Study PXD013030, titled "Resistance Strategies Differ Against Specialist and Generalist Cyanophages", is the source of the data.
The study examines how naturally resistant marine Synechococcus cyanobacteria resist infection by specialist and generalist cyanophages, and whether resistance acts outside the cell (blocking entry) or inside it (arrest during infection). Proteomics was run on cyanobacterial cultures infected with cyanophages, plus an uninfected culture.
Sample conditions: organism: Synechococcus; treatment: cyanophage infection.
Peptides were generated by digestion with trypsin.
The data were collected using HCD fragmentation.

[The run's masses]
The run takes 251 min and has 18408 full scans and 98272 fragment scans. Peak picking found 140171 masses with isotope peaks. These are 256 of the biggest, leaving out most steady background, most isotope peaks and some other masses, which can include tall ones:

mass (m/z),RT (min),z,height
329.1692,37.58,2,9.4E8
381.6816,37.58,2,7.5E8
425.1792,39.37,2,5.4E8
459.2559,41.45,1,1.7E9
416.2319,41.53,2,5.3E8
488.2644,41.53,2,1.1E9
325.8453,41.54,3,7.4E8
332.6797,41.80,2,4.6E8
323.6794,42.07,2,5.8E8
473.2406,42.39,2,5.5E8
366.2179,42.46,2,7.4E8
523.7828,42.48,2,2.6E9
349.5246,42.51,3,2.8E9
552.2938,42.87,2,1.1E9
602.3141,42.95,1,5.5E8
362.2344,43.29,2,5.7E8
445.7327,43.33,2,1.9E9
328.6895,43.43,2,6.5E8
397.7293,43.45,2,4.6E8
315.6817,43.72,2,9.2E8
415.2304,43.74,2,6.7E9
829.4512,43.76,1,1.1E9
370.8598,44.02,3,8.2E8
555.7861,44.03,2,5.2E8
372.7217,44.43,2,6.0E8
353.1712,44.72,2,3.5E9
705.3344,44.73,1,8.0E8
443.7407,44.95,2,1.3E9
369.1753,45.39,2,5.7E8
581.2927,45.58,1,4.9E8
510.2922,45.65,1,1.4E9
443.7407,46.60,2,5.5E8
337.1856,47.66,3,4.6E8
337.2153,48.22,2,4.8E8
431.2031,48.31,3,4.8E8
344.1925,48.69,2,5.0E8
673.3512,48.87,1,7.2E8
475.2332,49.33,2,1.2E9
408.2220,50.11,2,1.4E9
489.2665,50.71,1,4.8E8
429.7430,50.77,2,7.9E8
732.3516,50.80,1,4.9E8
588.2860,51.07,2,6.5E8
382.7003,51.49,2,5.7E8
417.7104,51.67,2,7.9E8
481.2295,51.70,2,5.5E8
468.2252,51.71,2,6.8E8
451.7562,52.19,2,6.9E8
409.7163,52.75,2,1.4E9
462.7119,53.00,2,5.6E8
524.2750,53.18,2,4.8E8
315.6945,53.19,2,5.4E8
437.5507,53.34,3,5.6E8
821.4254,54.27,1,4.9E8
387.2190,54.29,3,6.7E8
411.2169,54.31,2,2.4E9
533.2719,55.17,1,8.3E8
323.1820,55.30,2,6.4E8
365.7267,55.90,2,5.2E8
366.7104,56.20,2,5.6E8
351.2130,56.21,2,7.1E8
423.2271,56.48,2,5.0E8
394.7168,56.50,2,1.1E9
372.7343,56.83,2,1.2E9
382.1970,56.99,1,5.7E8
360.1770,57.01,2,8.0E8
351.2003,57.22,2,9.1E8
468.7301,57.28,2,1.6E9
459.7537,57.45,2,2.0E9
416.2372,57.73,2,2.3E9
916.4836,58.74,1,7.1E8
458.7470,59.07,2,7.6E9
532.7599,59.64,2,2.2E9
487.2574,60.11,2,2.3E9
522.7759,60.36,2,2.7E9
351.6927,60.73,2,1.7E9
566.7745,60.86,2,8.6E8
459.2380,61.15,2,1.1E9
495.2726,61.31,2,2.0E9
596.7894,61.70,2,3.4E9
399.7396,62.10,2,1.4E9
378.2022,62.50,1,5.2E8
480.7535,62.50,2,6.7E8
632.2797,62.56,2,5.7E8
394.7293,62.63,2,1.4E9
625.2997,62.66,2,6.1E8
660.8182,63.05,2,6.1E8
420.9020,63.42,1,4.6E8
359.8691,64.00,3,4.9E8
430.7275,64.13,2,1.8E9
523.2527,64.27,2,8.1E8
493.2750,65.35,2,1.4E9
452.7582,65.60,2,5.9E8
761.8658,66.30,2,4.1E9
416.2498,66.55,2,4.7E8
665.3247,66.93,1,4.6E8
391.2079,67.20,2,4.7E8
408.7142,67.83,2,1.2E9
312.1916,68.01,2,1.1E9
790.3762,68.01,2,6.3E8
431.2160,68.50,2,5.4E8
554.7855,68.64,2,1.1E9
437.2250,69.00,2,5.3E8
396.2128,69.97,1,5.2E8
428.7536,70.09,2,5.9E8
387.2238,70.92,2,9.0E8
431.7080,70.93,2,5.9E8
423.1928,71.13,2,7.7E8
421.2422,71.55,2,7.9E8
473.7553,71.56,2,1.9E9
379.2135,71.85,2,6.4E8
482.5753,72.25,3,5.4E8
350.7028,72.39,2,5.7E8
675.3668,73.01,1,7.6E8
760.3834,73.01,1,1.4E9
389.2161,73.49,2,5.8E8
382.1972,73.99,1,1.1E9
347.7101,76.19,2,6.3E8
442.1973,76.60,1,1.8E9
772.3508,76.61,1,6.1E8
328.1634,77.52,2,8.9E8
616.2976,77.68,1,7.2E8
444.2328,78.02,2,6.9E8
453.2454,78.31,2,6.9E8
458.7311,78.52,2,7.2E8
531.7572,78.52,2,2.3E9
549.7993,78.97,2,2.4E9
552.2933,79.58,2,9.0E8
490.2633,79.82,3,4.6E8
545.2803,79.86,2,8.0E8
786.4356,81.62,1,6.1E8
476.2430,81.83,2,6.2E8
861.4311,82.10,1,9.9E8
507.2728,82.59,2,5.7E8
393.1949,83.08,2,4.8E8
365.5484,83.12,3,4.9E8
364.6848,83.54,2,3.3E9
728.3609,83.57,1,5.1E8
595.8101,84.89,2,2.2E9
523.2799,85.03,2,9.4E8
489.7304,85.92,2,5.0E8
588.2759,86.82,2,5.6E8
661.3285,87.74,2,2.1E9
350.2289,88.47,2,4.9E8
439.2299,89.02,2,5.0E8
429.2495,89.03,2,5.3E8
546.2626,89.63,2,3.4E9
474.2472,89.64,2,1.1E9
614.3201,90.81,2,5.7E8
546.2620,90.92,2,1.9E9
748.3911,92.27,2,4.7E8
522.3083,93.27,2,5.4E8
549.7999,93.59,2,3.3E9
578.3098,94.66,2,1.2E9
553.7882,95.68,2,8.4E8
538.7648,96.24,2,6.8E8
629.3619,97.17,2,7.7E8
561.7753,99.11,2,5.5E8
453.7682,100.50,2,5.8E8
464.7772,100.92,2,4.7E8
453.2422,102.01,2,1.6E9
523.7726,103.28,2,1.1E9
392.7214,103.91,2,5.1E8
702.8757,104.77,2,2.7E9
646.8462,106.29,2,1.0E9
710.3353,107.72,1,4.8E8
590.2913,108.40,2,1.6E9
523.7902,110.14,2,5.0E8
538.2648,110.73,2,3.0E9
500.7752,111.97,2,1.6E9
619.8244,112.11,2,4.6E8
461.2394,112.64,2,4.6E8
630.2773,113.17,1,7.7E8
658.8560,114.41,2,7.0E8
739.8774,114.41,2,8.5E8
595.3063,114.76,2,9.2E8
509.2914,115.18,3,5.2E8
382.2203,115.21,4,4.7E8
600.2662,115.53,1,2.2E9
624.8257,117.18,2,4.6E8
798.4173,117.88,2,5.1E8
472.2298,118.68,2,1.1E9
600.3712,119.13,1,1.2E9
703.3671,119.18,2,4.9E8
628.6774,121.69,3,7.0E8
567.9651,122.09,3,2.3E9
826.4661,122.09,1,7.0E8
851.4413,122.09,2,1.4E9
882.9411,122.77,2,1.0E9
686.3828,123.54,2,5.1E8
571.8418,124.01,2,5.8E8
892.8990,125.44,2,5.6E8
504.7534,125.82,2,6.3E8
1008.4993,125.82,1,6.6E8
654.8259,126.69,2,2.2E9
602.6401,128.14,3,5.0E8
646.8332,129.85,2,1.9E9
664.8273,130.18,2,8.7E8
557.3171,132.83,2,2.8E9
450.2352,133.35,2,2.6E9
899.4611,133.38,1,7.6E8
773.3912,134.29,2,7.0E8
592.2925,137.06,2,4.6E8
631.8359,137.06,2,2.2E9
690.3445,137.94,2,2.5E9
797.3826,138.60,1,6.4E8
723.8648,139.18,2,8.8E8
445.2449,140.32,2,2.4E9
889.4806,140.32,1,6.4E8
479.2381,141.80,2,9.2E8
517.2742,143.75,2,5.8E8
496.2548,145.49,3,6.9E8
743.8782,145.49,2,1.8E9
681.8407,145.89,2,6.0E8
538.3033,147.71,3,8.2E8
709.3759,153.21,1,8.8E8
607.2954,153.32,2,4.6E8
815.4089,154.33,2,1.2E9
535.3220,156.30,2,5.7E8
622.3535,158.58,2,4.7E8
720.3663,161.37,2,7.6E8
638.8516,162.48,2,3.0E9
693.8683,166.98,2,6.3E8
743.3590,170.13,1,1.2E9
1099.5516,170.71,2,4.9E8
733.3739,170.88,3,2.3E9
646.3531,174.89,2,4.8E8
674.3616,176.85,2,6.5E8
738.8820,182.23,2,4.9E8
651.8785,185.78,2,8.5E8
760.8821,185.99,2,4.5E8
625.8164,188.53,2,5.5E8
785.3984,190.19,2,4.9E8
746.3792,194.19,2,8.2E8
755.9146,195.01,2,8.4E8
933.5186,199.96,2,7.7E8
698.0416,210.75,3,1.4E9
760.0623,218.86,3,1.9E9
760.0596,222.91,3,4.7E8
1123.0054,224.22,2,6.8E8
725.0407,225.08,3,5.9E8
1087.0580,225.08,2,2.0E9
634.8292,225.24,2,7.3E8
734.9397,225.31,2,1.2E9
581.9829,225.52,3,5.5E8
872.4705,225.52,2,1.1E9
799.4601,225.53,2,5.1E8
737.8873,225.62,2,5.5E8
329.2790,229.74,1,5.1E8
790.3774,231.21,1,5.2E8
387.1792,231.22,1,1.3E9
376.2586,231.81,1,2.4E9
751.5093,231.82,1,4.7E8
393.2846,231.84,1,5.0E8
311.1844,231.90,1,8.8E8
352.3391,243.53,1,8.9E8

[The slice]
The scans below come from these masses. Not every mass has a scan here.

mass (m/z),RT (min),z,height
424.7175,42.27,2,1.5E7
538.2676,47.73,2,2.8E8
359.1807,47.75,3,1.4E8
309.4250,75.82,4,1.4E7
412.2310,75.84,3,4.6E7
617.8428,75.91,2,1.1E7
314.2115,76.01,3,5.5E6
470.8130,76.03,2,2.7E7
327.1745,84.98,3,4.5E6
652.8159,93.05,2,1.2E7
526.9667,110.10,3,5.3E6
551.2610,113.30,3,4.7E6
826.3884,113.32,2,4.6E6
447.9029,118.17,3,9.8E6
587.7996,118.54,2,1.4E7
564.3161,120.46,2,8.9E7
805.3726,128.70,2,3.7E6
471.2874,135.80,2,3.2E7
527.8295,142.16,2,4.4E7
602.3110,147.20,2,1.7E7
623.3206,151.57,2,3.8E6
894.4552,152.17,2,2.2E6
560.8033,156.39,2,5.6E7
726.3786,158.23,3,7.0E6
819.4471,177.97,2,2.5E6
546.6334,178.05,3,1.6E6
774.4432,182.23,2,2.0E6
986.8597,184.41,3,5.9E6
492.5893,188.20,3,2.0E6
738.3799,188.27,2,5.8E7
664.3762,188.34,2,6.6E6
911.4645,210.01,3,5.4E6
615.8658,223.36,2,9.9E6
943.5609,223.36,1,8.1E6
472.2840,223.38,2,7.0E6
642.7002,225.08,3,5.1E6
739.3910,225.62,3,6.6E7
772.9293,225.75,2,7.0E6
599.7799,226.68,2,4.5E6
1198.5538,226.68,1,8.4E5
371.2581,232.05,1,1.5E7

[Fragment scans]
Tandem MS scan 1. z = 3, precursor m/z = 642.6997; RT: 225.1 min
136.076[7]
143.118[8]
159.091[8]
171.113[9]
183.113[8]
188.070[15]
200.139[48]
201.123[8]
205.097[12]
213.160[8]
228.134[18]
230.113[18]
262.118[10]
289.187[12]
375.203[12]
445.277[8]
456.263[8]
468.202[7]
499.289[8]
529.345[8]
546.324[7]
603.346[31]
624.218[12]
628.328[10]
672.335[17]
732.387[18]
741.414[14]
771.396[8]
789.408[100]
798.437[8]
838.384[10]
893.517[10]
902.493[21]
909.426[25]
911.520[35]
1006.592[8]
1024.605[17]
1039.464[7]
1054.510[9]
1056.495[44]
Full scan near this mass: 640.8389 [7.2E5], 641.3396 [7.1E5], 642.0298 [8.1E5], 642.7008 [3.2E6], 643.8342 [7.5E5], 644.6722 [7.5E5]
Peptide matches:
#1 VGTEQILLGLIGEGTGVAAK, probability 0.98
Ion assignments: 789.41 y9; 200.14 y2-H2O; 911.52 b9; 603.35 y7; 902.49 y10; 228.13 int. GVA; 732.39 y8; 1024.61 b10; 741.41 b7; 289.19 y3; 628.33 b6; 171.11 int. LG; 771.40 y9-H2O; 499.29 y11-H2O^2; 445.28 y5; 201.12 y2-NH3; 143.12 int. LG-CO; 1006.59 b10-H2O; 546.32 y6

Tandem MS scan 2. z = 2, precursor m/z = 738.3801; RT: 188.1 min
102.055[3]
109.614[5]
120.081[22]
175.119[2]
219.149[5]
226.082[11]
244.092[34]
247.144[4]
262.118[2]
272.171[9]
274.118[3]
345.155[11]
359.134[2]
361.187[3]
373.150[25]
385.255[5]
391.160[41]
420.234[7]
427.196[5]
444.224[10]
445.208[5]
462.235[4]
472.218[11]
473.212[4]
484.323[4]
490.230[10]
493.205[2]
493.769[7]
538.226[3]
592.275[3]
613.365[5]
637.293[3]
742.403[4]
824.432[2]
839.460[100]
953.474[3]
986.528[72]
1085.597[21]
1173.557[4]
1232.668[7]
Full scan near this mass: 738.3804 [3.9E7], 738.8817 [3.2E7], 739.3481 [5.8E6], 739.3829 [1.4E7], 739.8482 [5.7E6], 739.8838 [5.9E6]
Peptide matches:
#1 ENFVFPEEVLPR, probability 0.99
Ion assignments: 839.46 y7; 986.53 y8; 391.16 b3; 244.09 b2; 373.15 b3-H2O; 120.08 F immonium; 1085.60 y9; 472.22 b4-H2O; 226.08 b2-H2O; 490.23 b4; 272.17 y2; 493.77 y8^2; 1232.67 y10; 420.23 y7^2; 613.37 y5; 385.26 y3; 219.15 int. FV-CO; 247.14 int. FV; 484.32 y4; 742.40 y6; 462.24 a4; 361.19 int. NFV; 637.29 b5; 102.06 a1; 262.12 int. NF; 175.12 y1

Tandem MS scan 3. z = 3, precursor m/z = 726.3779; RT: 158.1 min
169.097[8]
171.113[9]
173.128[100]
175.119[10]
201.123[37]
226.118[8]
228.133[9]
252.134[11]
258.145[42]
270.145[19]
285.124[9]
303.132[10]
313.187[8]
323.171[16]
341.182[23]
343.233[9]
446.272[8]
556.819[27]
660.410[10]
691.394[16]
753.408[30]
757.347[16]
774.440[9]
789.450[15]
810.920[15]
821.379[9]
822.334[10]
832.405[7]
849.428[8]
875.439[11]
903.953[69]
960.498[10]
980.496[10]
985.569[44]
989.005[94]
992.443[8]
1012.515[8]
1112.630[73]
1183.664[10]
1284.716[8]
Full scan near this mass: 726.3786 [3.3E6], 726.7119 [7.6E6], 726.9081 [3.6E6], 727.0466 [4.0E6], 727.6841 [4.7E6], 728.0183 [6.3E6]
Peptide matches:
#1 SIGLGEDGPTHQPVETIASLR, probability 0.99
Ion assignments: 173.13 a2; 989.01 y19^2; 903.95 y17^2; 985.57 y9; 258.15 b3; 201.12 b2; 753.41 y14^2; 810.92 y15^2; 789.45 y7; 875.44 y16^2; 660.41 y6; 980.50 y19-NH3^2; 175.12 y1; 960.50 y18^2; 228.13 int. GLG; 171.11 int. IG; 226.12 int. QP; 446.27 y4

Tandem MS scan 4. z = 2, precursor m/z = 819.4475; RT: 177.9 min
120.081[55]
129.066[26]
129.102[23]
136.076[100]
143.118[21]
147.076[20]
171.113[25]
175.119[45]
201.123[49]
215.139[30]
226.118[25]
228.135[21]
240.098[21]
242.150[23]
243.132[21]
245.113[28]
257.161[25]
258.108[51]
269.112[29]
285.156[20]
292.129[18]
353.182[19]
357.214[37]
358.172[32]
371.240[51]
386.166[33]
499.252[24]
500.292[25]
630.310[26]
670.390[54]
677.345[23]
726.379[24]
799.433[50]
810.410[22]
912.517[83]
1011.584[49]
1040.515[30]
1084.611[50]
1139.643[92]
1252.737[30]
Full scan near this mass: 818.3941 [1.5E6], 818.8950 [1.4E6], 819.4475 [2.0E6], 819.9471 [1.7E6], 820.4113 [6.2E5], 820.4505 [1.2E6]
Peptide matches:
#1 GAEQIQVLEGLEPVR, probability 0.99
Ion assignments: 1139.64 y10; 912.52 y8; 670.39 y6; 258.11 b3; 371.24 y3; 799.43 y7; 1011.58 y9; 175.12 y1; 386.17 b4; 358.17 a4; 215.14 int. LE-CO; 1252.74 y11; 129.07 b2; 257.16 y2-NH3; 171.11 int. GL; 726.38 b7; 499.25 b5; 242.15 int. QI; 143.12 int. GL-CO; 243.13 int. LE; 228.14 int. QV; 240.10 b3-H2O

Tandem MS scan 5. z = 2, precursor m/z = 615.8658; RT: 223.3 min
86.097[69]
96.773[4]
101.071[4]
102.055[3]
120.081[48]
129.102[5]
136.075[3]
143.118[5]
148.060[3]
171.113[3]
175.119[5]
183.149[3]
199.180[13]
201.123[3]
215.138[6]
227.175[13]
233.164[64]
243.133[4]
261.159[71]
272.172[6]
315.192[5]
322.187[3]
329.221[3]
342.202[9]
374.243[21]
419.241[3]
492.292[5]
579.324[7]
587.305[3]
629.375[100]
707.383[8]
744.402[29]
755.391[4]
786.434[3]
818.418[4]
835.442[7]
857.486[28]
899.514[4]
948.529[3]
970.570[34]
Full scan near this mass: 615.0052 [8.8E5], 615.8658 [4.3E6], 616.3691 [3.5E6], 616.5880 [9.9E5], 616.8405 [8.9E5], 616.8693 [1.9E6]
Peptide matches:
#1 FLLLDPIFPR, probability 0.99
Ion assignments: 629.38 y5; 261.16 b2; 86.10 L/I immonium; 233.16 a2; 120.08 F immonium; 970.57 y8; 744.40 y6; 857.49 y7; 374.24 b3; 199.18 int. LL-CO; 227.18 int. LL; 342.20 int. LLD; 272.17 y2; 175.12 y1; 315.19 y5^2; 419.24 y3

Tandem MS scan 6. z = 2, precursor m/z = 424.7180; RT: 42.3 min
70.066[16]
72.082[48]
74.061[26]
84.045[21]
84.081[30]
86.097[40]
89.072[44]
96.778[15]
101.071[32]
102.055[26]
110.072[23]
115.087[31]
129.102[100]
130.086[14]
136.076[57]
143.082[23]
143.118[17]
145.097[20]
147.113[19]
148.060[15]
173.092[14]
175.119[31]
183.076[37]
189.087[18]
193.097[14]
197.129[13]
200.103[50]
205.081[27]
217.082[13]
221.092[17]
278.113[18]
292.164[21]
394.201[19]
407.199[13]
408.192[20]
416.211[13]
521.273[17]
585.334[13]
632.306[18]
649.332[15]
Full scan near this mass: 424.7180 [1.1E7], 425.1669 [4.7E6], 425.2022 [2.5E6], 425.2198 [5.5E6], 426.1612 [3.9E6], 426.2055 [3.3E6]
Peptide matches:
#1 AQQLGM[Oxidation]GK, probability 0.99
Ion assignments: 129.10 y1-H2O; 200.10 b2; 86.10 L/I immonium; 183.08 b2-NH3; 101.07 Q immonium; 84.08 K-NH3 immonium; 84.05 Q-NH3 immonium; 408.19 y4; 147.11 y1; 632.31 y6-NH3; 521.27 y5; 649.33 y6; 130.09 y1-NH3; 585.33 y6-CH4SO

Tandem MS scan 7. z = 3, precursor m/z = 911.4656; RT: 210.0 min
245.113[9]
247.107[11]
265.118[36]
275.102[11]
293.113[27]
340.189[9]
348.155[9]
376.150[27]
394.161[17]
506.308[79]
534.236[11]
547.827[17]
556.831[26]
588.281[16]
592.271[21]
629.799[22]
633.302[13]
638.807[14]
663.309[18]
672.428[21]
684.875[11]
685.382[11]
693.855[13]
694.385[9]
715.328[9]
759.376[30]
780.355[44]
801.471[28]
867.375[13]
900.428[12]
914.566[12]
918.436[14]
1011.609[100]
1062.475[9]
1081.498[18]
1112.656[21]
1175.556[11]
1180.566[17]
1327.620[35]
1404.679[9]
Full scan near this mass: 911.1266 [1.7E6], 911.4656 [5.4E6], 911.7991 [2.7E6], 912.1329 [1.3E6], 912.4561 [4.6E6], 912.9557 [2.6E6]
Peptide matches: unidentified

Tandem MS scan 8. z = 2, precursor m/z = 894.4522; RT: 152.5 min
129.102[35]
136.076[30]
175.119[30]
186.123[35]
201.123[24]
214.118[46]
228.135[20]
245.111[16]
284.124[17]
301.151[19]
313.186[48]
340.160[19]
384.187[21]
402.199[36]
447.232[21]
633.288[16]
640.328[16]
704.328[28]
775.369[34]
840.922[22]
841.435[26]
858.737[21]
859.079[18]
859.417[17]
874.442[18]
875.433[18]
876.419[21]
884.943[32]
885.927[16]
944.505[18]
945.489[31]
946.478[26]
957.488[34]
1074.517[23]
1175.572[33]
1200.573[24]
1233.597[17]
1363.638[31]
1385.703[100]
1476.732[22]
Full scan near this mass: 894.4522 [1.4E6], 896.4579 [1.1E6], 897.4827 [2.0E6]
Peptide matches:
#1 [Acetyl]-MKTPLTEAVAAADSQGR, probability 0.80
#2 MK[Acetyl]TPLTEAVAAADSQGR, probability 0.15
These differ only in where the modification sits.
Ion assignments, assuming the first: 1385.70 y14; 313.19 int. AVAA; 214.12 int. AAA; 775.37 y8; 1175.57 y12; 945.49 y10; 175.12 y1; 704.33 y7; 1074.52 y11; 447.23 y4; 874.44 y9; 633.29 y6; 885.93 p-NH3^2

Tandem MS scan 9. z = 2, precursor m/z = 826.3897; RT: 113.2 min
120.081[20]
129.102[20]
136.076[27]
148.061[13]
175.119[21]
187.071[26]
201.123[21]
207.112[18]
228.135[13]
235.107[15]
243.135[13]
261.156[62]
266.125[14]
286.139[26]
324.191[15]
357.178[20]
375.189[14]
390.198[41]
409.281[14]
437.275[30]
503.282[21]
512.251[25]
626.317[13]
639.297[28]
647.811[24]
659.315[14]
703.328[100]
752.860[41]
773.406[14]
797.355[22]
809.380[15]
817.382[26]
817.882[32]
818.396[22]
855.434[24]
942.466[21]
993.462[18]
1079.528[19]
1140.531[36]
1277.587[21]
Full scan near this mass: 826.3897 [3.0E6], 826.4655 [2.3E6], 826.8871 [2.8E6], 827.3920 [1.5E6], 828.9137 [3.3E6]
Peptide matches:
#1 DAVDATHSPVFHQVE, probability 0.99
Ion assignments: 703.33 b13^2; 752.86 b14^2; 1140.53 b11; 817.88 p-NH3^2; 639.30 b12^2; 187.07 b2; 817.38 p-H2O^2; 286.14 b3; 512.25 y4; 855.43 y7; 942.47 y8; 1277.59 b12; 357.18 y3-H2O; 120.08 F immonium; 1079.53 y9; 993.46 b10; 266.13 int. HQ; 375.19 y3; 659.32 y5; 148.06 y1; 626.32 y11^2; 228.14 int. QV

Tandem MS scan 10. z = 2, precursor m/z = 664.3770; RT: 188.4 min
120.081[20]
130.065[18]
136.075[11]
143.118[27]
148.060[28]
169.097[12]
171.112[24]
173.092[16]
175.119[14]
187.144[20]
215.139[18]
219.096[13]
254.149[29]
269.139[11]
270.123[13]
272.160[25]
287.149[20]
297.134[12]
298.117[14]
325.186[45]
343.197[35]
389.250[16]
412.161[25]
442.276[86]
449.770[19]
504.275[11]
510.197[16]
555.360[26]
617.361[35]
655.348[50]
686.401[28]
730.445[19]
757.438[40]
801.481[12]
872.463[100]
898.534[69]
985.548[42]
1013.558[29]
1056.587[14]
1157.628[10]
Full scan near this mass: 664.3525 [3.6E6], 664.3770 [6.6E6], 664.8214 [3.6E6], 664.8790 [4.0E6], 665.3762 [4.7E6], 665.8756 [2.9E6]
Peptide matches:
#1 GITAIDAMIPIGR, probability 0.99
Ion assignments: 872.46 y8; 442.28 y4; 325.19 b4-H2O; 985.55 y9; 757.44 y7; 343.20 b4; 254.15 b3-H2O; 686.40 y6; 143.12 a2; 555.36 y5; 272.16 b3; 171.11 b2; 187.14 int. IT-CO; 215.14 int. IT; 173.09 int. TA; 1056.59 y10; 175.12 y1; 1157.63 y11

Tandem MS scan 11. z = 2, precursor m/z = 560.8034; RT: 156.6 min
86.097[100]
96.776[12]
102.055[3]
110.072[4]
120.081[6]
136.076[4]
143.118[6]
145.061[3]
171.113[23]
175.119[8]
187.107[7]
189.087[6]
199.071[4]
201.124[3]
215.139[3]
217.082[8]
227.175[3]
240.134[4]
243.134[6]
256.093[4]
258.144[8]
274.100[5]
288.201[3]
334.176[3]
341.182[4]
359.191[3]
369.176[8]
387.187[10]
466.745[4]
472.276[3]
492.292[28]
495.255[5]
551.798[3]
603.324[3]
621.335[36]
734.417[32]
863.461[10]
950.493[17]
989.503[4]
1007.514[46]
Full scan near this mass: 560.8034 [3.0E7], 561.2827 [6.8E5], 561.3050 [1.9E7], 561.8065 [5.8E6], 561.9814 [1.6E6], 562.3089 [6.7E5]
Peptide matches:
#1 IGTDLEGFIR, probability 0.99
Ion assignments: 86.10 L/I immonium; 1007.51 y9; 621.34 y5; 734.42 y6; 492.29 y4; 171.11 b2; 950.49 y8; 387.19 b4; 369.18 b4-H2O; 175.12 y1; 217.08 int. TD; 120.08 F immonium; 143.12 a2; 189.09 int. TD-CO; 243.13 int. LE; 495.26 y9-H2O^2; 274.10 int. GTD; 466.75 y8-H2O^2; 256.09 int. GTD-H2O; 199.07 int. TD-H2O; 989.50 y9-H2O; 551.80 p-H2O^2; 288.20 y2; 603.32 y5-H2O; 215.14 int. LE-CO; 102.06 E immonium; 359.19 a4

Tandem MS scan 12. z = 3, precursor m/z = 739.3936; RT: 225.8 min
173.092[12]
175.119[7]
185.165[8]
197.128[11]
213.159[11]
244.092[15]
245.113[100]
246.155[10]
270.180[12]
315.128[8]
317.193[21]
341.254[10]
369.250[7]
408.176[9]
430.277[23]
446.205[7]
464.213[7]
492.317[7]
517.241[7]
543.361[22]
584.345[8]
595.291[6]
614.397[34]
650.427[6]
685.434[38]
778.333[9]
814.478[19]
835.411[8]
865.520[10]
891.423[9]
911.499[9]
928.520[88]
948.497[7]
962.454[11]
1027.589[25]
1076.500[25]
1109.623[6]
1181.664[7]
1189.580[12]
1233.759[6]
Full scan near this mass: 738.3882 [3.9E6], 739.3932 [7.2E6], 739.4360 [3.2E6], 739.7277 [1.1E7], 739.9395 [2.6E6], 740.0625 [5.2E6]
Peptide matches:
#1 ATSGFAGADLANLVNEAALLAAR, probability 0.99
Ion assignments: 928.52 y9; 685.43 y7; 614.40 y6; 1027.59 y10; 1076.50 b12; 430.28 y4; 543.36 y5; 317.19 y3; 814.48 y8; 244.09 int. NE; 173.09 b2; 1189.58 b13; 213.16 int. LV; 962.45 b11; 246.16 y2; 778.33 b9; 891.42 b10; 911.50 y9-NH3; 185.17 int. LV-CO; 315.13 int. NEA; 517.24 b6-H2O; 446.21 b5-H2O; 175.12 y1; 369.25 int. AALL; 464.21 b5

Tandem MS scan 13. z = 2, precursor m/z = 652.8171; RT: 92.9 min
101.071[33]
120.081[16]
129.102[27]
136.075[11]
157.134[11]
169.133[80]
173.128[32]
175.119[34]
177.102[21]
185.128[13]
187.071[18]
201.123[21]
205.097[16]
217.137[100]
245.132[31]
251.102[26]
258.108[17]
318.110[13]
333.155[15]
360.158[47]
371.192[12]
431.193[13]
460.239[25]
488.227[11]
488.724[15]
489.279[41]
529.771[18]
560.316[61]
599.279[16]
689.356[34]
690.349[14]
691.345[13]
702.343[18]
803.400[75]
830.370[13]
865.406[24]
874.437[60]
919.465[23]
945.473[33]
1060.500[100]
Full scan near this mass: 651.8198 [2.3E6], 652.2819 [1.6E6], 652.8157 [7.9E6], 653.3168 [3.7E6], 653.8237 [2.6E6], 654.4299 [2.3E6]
Peptide matches:
#1 LMDAANEAGSAVR, probability 0.99
Ion assignments: 1060.50 y11; 217.14 a2; 803.40 y8; 560.32 y6; 874.44 y9; 360.16 b3; 489.28 y5; 689.36 y7; 175.12 y1; 945.47 y10; 245.13 b2; 187.07 int. DA; 258.11 int. DAA; 431.19 b4; 318.11 int. MDA

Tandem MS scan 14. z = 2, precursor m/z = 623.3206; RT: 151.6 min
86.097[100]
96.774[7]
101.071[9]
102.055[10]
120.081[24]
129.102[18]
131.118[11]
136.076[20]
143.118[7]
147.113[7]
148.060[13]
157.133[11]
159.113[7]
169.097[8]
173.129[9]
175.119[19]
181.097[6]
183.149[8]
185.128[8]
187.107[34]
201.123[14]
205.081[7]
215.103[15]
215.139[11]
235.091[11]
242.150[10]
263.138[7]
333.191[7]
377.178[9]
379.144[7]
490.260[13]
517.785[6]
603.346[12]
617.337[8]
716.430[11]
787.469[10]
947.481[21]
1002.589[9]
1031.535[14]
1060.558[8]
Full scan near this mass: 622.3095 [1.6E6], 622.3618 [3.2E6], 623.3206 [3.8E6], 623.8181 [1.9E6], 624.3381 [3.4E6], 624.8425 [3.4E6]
Peptide matches:
#1 DVDEALLLSDR, probability 0.99
Ion assignments: 86.10 L/I immonium; 187.11 a2; 175.12 y1; 215.10 b2; 1031.54 y9; 201.12 int. LS; 490.26 y4; 603.35 y5; 716.43 y6; 157.13 int. AL-CO; 787.47 y7; 102.06 E immonium; 173.13 int. LS-CO; 377.18 y3; 185.13 int. AL

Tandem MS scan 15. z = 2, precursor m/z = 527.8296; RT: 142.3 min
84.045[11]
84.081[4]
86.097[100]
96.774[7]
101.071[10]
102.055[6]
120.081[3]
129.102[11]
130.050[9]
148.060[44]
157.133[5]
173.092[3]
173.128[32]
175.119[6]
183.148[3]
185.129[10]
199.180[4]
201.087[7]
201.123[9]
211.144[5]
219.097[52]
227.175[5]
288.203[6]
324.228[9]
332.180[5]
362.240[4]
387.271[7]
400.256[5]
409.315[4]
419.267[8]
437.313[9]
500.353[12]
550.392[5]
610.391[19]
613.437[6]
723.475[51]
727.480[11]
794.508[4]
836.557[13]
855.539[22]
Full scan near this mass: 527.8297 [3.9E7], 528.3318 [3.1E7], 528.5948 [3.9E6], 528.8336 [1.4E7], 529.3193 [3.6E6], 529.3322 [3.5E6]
Peptide matches:
#1 TGKPLLIIAE, probability 0.70
Ion assignments: 86.10 L/I immonium; 219.10 y2; 723.48 b7; 148.06 y1; 610.39 b6; 836.56 b8; 84.05 E-H2O immonium; 185.13 int. IA; 437.31 int. PLLI; 324.23 int. PLL; 130.05 y1-H2O; 201.09 y2-H2O; 102.06 E immonium; 157.13 int. IA-CO; 550.39 int. PLLII; 211.14 int. PL; 332.18 y3; 227.18 int. LL; 199.18 int. LL-CO; 362.24 b7^2; 84.08 K-NH3 immonium; 183.15 int. PL-CO

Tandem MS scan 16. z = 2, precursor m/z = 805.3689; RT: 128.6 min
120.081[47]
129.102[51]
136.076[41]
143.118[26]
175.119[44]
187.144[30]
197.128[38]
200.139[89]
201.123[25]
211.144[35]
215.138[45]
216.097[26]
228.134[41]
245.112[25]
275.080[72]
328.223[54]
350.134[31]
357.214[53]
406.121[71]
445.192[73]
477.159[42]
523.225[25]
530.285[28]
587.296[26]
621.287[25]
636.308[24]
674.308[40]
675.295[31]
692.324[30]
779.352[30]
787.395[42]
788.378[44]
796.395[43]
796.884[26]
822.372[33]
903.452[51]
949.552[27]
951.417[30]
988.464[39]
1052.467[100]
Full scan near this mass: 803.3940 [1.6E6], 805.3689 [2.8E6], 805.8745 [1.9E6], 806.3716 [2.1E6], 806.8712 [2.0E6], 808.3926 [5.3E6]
Peptide matches:
#1 LTDDITEDALNSM[Oxidation]R, probability 0.99
Ion assignments: 1052.47 y9; 445.19 b4; 215.14 b2; 175.12 y1; 988.46 y9-CH4SO; 197.13 b2-H2O; 822.37 y7; 951.42 y8; 187.14 a2; 523.23 y4; 636.31 y5

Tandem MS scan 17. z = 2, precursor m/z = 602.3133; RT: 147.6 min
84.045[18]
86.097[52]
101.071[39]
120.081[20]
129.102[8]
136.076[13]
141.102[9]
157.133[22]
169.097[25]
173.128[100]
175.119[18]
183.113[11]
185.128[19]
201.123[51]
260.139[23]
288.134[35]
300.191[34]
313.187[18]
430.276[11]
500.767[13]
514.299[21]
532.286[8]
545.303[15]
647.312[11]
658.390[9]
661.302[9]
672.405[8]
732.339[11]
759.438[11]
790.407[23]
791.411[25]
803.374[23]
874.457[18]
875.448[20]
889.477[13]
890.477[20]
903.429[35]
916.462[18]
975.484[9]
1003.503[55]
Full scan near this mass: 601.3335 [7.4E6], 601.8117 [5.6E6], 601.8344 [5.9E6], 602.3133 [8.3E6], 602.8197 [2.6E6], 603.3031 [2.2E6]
Peptide matches:
#1 TVEDTLDAIAR, probability 0.99
Ion assignments: 173.13 a2; 1003.50 y9; 86.10 L/I immonium; 201.12 b2; 175.12 y1; 874.46 y8; 84.05 E-H2O immonium; 545.30 y5; 183.11 b2-H2O; 430.28 y4; 759.44 y7; 658.39 y6

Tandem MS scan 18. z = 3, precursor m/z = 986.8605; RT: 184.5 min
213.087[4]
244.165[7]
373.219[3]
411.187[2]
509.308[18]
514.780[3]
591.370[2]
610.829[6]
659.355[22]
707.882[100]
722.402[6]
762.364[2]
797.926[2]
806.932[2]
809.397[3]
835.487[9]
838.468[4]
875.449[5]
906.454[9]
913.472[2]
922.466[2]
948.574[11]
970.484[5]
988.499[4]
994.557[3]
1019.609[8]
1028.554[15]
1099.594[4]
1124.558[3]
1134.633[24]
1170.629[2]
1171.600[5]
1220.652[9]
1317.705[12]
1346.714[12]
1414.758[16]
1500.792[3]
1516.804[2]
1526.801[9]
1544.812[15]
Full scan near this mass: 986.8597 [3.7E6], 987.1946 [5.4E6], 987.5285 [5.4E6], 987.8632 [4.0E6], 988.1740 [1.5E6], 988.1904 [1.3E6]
Peptide matches:
#1 IVLQHMLIADPDPTPPPEGVSLEPPAPK, probability 0.99
Ion assignments: 707.88 y14^2; 1134.63 b10; 659.36 y13^2; 509.31 y5; 1414.76 y14; 1544.81 b14; 1346.71 b12; 1317.71 y13; 948.57 b8; 1526.80 b14-H2O; 1220.65 y12; 835.49 b7; 1019.61 b9; 244.17 y2; 722.40 b6; 610.83 y12^2; 970.48 y19^2; 213.09 int. DP; 838.47 y8; 994.56 y10; 411.19 int. PDPT; 806.93 y16^2; 797.93 y16-H2O^2

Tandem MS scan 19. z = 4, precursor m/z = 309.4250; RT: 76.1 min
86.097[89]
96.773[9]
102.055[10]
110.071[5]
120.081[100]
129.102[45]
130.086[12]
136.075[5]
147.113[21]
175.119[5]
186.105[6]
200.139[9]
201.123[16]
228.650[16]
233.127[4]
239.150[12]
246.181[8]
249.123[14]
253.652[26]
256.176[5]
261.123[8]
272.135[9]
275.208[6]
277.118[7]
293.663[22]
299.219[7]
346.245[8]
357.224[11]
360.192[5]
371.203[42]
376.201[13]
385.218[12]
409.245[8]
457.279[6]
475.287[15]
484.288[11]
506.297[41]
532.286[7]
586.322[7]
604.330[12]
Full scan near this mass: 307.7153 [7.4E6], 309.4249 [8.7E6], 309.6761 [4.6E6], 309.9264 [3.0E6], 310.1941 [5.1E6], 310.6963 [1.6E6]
Peptide matches:
#1 VRDLFEEAKK, probability 0.99
Ion assignments: 120.08 b2-NH3^2; 86.10 L/I immonium; 129.10 y1-H2O; 371.20 b3; 293.66 y5-H2O^2; 147.11 y1; 475.29 y4; 249.12 int. FE-CO; 376.20 y6^2; 385.22 int. RDL; 604.33 y5; 239.15 b2-NH3; 130.09 y1-NH3; 484.29 b4; 102.06 E immonium; 272.14 int. RD; 200.14 int. AK; 346.25 y3; 277.12 int. FE; 586.32 y5-H2O; 532.29 int. RDLF; 457.28 y4-H2O; 186.11 b3^2; 275.21 y2; 256.18 b2

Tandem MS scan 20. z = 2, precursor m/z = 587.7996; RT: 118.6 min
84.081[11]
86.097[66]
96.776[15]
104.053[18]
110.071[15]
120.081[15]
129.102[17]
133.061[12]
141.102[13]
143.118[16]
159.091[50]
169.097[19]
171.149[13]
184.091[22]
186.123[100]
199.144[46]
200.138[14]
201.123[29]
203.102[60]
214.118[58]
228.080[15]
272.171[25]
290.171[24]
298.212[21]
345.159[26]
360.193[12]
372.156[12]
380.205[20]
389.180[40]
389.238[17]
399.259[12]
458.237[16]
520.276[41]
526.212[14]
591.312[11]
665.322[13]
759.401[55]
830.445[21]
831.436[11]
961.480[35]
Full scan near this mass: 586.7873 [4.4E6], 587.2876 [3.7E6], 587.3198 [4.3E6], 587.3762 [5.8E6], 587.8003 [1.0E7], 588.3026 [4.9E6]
Peptide matches:
#1 NVMAPAAPFEK, probability 0.99
Ion assignments: 186.12 a2; 214.12 b2; 759.40 y7; 520.28 y4; 961.48 y9; 345.16 b3; 830.45 y8; 380.21 y7^2; 104.05 M immonium; 129.10 y1-H2O; 120.08 F immonium; 84.08 K-NH3 immonium; 591.31 y5

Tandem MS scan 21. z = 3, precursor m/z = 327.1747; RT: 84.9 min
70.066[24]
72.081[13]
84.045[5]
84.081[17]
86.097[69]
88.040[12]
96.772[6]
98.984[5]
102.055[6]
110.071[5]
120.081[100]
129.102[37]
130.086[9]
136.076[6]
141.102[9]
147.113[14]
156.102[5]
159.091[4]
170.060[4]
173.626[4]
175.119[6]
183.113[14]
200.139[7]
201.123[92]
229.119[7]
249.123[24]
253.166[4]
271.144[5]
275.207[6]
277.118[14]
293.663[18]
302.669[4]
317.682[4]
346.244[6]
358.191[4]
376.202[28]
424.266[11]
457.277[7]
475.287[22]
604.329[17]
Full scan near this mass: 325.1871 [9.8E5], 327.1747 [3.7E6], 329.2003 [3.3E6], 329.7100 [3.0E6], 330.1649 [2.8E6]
Relative to scan 19, this peptide measures about 255.17 Da lighter. Recurring here: scan 19's y1, y2, y3, y4, y5 and y6^2. Moved by the same mass: scan 19's b4 to 229.12 (b2 here).
Peptide matches:
#1 DLFEEAKK, probability 0.99
Ion assignments: 120.08 F immonium; 201.12 a2; 86.10 L/I immonium; 129.10 y1-H2O; 376.20 y6^2; 249.12 int. FE-CO; 475.29 y4; 293.66 y5-H2O^2; 84.08 K-NH3 immonium; 604.33 y5; 277.12 int. FE; 147.11 y1; 88.04 a1; 130.09 y1-NH3; 229.12 b2; 457.28 y4-H2O; 200.14 int. AK; 102.06 E immonium; 346.24 y3; 275.21 y2; 84.05 E-H2O immonium; 173.63 y3^2; 302.67 y5^2

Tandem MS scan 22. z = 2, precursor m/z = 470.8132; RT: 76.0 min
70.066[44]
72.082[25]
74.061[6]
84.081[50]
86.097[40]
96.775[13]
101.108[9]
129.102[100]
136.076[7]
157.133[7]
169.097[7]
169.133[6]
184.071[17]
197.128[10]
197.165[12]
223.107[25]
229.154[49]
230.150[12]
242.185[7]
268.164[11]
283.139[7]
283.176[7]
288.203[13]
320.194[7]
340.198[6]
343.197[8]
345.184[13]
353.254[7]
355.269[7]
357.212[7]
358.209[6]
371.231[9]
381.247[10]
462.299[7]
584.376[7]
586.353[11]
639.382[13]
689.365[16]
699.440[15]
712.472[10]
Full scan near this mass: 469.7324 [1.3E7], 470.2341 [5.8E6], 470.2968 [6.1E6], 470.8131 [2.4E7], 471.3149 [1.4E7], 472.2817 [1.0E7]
Peptide matches:
#1 KLIGATKPL, probability 0.95
Ion assignments: 84.08 K-NH3 immonium; 229.15 y2; 70.07 P immonium; 86.10 L/I immonium; 699.44 y7; 586.35 y6; 712.47 b7; 101.11 a1; 343.20 int. IGAT; 242.19 b2; 584.38 b6; 462.30 p-NH3^2; 355.27 b3; 358.21 int. GATK; 74.06 T immonium

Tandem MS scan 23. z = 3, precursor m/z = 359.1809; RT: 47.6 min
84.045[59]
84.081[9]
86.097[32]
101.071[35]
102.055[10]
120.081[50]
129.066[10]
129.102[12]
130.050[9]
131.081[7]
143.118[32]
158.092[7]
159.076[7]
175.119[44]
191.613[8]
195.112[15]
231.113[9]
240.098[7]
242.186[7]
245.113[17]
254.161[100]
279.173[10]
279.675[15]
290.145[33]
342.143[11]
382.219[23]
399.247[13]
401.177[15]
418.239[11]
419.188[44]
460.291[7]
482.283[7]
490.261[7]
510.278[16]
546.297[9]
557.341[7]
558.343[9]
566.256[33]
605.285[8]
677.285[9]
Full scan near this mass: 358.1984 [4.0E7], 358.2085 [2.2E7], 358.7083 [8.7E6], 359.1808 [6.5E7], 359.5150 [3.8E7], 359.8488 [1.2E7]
Peptide matches:
#1 RPQQFEDR, probability 0.99
Ion assignments: 254.16 b2; 84.05 E-H2O immonium; 120.08 F immonium; 419.19 y3; 175.12 y1; 101.07 Q immonium; 290.15 y2; 566.26 y4; 382.22 b3; 510.28 b4; 401.18 y3-H2O; 102.06 E immonium; 677.29 y5-NH3; 191.61 b3^2; 158.09 y1-NH3; 482.28 a4

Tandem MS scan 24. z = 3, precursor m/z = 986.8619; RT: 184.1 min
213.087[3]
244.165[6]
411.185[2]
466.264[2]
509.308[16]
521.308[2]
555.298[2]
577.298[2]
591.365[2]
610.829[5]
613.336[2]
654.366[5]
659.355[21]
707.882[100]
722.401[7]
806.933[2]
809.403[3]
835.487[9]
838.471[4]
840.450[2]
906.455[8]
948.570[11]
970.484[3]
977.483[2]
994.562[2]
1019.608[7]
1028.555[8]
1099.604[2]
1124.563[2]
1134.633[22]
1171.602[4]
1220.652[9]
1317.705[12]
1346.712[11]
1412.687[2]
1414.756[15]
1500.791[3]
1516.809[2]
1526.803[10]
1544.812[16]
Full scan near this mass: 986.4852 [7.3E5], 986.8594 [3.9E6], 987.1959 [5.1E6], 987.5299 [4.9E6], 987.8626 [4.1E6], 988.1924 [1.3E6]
Same precursor as scan 18 and at about the same time. Shared peaks include scan 18's y12, y12^2, y13, y13^2, y14, y14^2, y16^2 and y19^2.
Peptide matches:
#1 IVLQHMLIADPDPTPPPEGVSLEPPAPK, probability 0.99
Ion assignments: 707.88 y14^2; 1134.63 b10; 659.36 y13^2; 509.31 y5; 1544.81 b14; 1414.76 y14; 1317.71 y13; 1346.71 b12; 948.57 b8; 1526.80 b14-H2O; 1220.65 y12; 835.49 b7; 1019.61 b9; 722.40 b6; 244.17 y2; 610.83 y12^2; 838.47 y8; 970.48 y19^2; 213.09 int. DP; 994.56 y10; 591.37 b5; 411.19 int. PDPT; 577.30 int. PPPEGV; 1516.81 a14; 806.93 y16^2

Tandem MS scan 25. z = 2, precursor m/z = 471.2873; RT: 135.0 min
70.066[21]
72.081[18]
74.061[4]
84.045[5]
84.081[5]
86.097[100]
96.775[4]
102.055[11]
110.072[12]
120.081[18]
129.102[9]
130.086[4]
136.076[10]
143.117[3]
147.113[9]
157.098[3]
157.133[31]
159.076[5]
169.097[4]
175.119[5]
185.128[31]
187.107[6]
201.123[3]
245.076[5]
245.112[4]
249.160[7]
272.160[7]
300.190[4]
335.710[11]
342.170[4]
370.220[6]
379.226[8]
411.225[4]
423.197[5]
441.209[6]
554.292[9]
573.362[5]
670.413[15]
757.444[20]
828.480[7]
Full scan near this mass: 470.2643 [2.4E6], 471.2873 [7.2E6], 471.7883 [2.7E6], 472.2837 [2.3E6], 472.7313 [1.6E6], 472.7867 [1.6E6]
Peptide matches:
#1 LASPAELLK, probability 0.99
Ion assignments: 86.10 L/I immonium; 157.13 a2; 185.13 b2; 70.07 P immonium; 757.44 y7; 670.41 y6; 335.71 y6^2; 102.06 E immonium; 129.10 y1-H2O; 147.11 y1; 379.23 y7^2; 828.48 y8; 272.16 b3; 370.22 y7-H2O^2; 573.36 y5; 84.05 E-H2O immonium; 84.08 K-NH3 immonium; 159.08 int. AS; 130.09 y1-NH3; 411.23 int. PAEL; 169.10 int. PA

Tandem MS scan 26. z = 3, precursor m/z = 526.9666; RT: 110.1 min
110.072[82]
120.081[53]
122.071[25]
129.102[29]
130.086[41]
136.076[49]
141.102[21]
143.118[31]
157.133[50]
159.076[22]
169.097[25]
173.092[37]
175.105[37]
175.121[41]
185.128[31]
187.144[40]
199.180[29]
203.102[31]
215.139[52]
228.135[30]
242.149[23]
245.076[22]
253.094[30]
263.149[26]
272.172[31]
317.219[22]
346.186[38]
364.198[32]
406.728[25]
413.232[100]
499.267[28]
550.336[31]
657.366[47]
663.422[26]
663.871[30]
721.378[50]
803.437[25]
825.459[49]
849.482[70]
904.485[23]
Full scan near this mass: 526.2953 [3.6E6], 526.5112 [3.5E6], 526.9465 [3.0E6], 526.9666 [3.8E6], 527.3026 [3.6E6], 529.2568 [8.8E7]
Peptide matches:
#1 LATLIYTSGTTGRPK, probability 0.60
Ion assignments: 157.13 a2; 136.08 Y immonium; 130.09 y1-NH3; 185.13 b2; 129.10 y1-H2O; 803.44 y8; 904.49 y9

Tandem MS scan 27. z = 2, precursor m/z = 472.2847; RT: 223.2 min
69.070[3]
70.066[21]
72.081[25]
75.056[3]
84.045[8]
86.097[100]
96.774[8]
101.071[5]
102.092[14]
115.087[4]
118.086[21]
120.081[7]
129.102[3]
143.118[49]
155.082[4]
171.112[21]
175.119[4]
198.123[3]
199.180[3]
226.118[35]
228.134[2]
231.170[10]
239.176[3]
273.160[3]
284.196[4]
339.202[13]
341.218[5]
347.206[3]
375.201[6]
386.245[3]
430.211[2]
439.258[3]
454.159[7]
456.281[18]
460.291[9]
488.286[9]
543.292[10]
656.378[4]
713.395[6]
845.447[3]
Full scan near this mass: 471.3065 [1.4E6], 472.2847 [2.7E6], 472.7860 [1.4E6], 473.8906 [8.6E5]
Peptide matches:
#1 GILGFPQIV, probability 0.99
Ion assignments: 86.10 L/I immonium; 143.12 a2; 226.12 int. PQ; 72.08 V immonium; 171.11 b2; 118.09 y1; 70.07 P immonium; 456.28 y4; 339.20 int. PQI; 231.17 y2; 460.29 a5; 488.29 b5; 84.05 Q-NH3 immonium; 120.08 F immonium; 713.40 b7; 101.07 Q immonium; 341.22 b4; 284.20 b3; 198.12 int. PQ-CO; 439.26 y4-NH3; 430.21 int. GFPQ

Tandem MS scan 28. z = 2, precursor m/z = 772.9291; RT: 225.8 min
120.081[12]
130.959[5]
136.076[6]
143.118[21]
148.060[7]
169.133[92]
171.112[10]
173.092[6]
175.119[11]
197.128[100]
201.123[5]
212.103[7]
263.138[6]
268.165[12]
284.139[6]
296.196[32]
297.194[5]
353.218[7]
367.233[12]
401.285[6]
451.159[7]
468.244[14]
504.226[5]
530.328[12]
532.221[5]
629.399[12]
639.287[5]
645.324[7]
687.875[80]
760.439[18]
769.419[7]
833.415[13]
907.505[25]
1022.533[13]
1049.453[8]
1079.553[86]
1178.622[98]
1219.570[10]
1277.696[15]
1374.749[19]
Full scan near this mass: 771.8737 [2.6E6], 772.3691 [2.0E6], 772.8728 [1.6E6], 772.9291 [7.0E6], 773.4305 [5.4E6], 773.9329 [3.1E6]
Peptide matches:
#1 AVPVVGDFMVELLR, probability 0.99
Ion assignments: 197.13 int. VP; 1178.62 y10; 169.13 int. VP-CO; 1079.55 y9; 687.88 y12^2; 296.20 int. VPV; 907.51 y7; 143.12 a2; 1374.75 y12; 760.44 y6; 1277.70 y11; 468.24 int. PVVGD; 1022.53 y8; 629.40 y5; 268.17 b3; 367.23 b4; 120.08 F immonium; 530.33 y4; 175.12 y1; 171.11 b2; 353.22 int. PVVG; 401.29 y3

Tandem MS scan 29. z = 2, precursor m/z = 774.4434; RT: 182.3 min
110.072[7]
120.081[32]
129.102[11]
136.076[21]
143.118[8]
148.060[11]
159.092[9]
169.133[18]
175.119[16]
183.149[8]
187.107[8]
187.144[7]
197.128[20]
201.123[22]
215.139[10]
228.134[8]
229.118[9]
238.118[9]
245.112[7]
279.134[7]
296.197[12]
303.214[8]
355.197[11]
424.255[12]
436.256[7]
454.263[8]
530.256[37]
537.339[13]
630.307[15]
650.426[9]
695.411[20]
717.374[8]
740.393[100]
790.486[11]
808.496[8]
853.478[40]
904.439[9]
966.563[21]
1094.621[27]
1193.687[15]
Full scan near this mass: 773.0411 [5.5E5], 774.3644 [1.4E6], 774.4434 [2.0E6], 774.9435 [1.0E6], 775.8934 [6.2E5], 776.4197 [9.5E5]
Peptide matches:
#1 GTPVVQLLPIPREE, probability 0.99
Ion assignments: 740.39 y6; 853.48 y7; 530.26 y4; 1094.62 y9; 966.56 y8; 197.13 int. PV; 695.41 b7; 169.13 int. PV-CO; 1193.69 y10; 537.34 int. PVVQL; 296.20 int. PVV; 424.26 int. PVVQ; 355.20 b4; 148.06 y1; 790.49 b8-H2O; 238.12 b3-H2O; 650.43 int. PVVQLL; 454.26 b5; 808.50 b8; 228.13 a3; 436.26 b5-H2O

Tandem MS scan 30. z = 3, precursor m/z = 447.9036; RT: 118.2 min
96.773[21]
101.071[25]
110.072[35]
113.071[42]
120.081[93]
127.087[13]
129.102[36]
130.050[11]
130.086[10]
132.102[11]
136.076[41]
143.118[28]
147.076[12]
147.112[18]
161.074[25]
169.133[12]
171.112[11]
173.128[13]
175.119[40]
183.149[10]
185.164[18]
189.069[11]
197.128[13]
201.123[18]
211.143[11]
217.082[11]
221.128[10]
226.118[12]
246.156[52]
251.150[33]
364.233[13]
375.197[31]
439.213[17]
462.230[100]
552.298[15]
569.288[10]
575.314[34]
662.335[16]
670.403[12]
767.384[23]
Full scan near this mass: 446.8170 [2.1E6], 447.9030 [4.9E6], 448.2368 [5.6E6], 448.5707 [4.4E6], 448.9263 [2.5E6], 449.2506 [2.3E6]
Peptide matches:
#1 GMIHISQLSEAR, probability 0.99
Ion assignments: 462.23 y4; 246.16 y2; 175.12 y1; 110.07 H immonium; 575.31 y5; 375.20 y3; 161.07 a2; 101.07 Q immonium; 767.38 b7; 439.21 b4; 552.30 b5; 364.23 int. IHI; 189.07 b2

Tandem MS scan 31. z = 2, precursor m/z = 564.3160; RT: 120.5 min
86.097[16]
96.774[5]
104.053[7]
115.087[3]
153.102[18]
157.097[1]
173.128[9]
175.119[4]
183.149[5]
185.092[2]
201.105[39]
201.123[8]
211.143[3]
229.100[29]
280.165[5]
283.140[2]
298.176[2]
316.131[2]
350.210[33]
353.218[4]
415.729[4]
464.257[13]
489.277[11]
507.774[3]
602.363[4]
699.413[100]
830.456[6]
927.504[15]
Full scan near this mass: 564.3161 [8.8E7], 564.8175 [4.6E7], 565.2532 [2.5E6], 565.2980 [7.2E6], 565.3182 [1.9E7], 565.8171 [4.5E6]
Peptide matches:
#1 LSPMPISVQR, probability 0.99
Ion assignments: 699.41 y6; 201.11 int. PM-CO; 350.21 y6^2; 229.10 int. PM; 86.10 L/I immonium; 927.50 y8; 464.26 y8^2; 489.28 y4; 173.13 a2; 201.12 b2; 104.05 M immonium; 830.46 y7; 183.15 int. PI-CO; 280.17 b3-H2O; 415.73 y7^2; 602.36 y5; 175.12 y1; 211.14 int. PI; 507.77 y9^2; 185.09 int. SP; 298.18 b3; 316.13 int. SPM; 157.10 int. SP-CO

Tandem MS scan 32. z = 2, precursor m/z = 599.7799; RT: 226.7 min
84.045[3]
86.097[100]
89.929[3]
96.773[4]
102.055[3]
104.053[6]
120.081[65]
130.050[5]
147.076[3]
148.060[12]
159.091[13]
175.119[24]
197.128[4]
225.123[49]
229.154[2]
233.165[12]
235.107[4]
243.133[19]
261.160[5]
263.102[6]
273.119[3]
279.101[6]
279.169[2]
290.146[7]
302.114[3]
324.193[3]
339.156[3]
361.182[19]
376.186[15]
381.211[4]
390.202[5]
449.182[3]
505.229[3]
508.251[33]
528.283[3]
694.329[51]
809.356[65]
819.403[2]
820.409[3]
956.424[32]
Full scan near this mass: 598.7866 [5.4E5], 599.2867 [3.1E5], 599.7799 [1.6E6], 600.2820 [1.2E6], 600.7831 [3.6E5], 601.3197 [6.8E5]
Peptide matches:
#1 [Acetyl]-SLFDWFADR, probability 0.99
Ion assignments: 86.10 L/I immonium; 120.08 F immonium; 809.36 y6; 694.33 y5; 225.12 b2-H2O; 508.25 y4; 956.42 y7; 175.12 y1; 361.18 y3; 243.13 b2; 376.19 int. LFD; 159.09 W immonium; 233.17 int. LF-CO; 290.15 y2; 263.10 int. FD; 130.05 b1; 261.16 int. LF; 390.20 b3; 235.11 int. FD-CO; 302.11 int. DW; 505.23 b4; 102.06 a1; 339.16 y5-NH3^2; 449.18 int. FDW; 273.12 y2-NH3

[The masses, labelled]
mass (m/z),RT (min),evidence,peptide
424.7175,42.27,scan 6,AQQLGM[Oxidation]GK
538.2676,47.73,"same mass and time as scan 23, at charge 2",RPQQFEDR
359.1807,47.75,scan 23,RPQQFEDR
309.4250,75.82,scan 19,VRDLFEEAKK
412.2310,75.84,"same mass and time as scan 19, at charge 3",VRDLFEEAKK
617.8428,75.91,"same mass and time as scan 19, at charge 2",VRDLFEEAKK
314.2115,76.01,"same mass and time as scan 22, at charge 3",KLIGATKPL
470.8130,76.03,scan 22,KLIGATKPL
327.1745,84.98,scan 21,DLFEEAKK
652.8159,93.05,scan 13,LMDAANEAGSAVR
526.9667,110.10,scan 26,LATLIYTSGTTGRPK (uncertain)
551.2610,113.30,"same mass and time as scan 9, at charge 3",DAVDATHSPVFHQVE
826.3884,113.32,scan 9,DAVDATHSPVFHQVE
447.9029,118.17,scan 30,GMIHISQLSEAR
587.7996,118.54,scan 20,NVMAPAAPFEK
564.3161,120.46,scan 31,LSPMPISVQR
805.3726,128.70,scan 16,LTDDITEDALNSM[Oxidation]R
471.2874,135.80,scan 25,LASPAELLK
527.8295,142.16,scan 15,TGKPLLIIAE (uncertain)
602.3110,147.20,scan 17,TVEDTLDAIAR
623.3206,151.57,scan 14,DVDEALLLSDR
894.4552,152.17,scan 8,[Acetyl]-MKTPLTEAVAAADSQGR (site uncertain)
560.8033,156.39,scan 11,IGTDLEGFIR
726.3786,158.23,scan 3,SIGLGEDGPTHQPVETIASLR
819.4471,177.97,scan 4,GAEQIQVLEGLEPVR
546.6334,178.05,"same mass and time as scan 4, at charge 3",GAEQIQVLEGLEPVR
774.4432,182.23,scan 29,GTPVVQLLPIPREE
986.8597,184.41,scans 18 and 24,IVLQHMLIADPDPTPPPEGVSLEPPAPK
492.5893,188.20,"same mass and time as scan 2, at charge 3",ENFVFPEEVLPR
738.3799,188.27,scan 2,ENFVFPEEVLPR
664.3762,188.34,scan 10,GITAIDAMIPIGR
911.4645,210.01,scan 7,unassigned
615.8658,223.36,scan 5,FLLLDPIFPR
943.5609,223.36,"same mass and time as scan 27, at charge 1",GILGFPQIV
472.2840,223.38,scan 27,GILGFPQIV
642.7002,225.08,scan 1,VGTEQILLGLIGEGTGVAAK
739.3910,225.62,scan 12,ATSGFAGADLANLVNEAALLAAR
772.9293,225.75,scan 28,AVPVVGDFMVELLR
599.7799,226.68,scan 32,[Acetyl]-SLFDWFADR
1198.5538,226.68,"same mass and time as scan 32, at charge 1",[Acetyl]-SLFDWFADR
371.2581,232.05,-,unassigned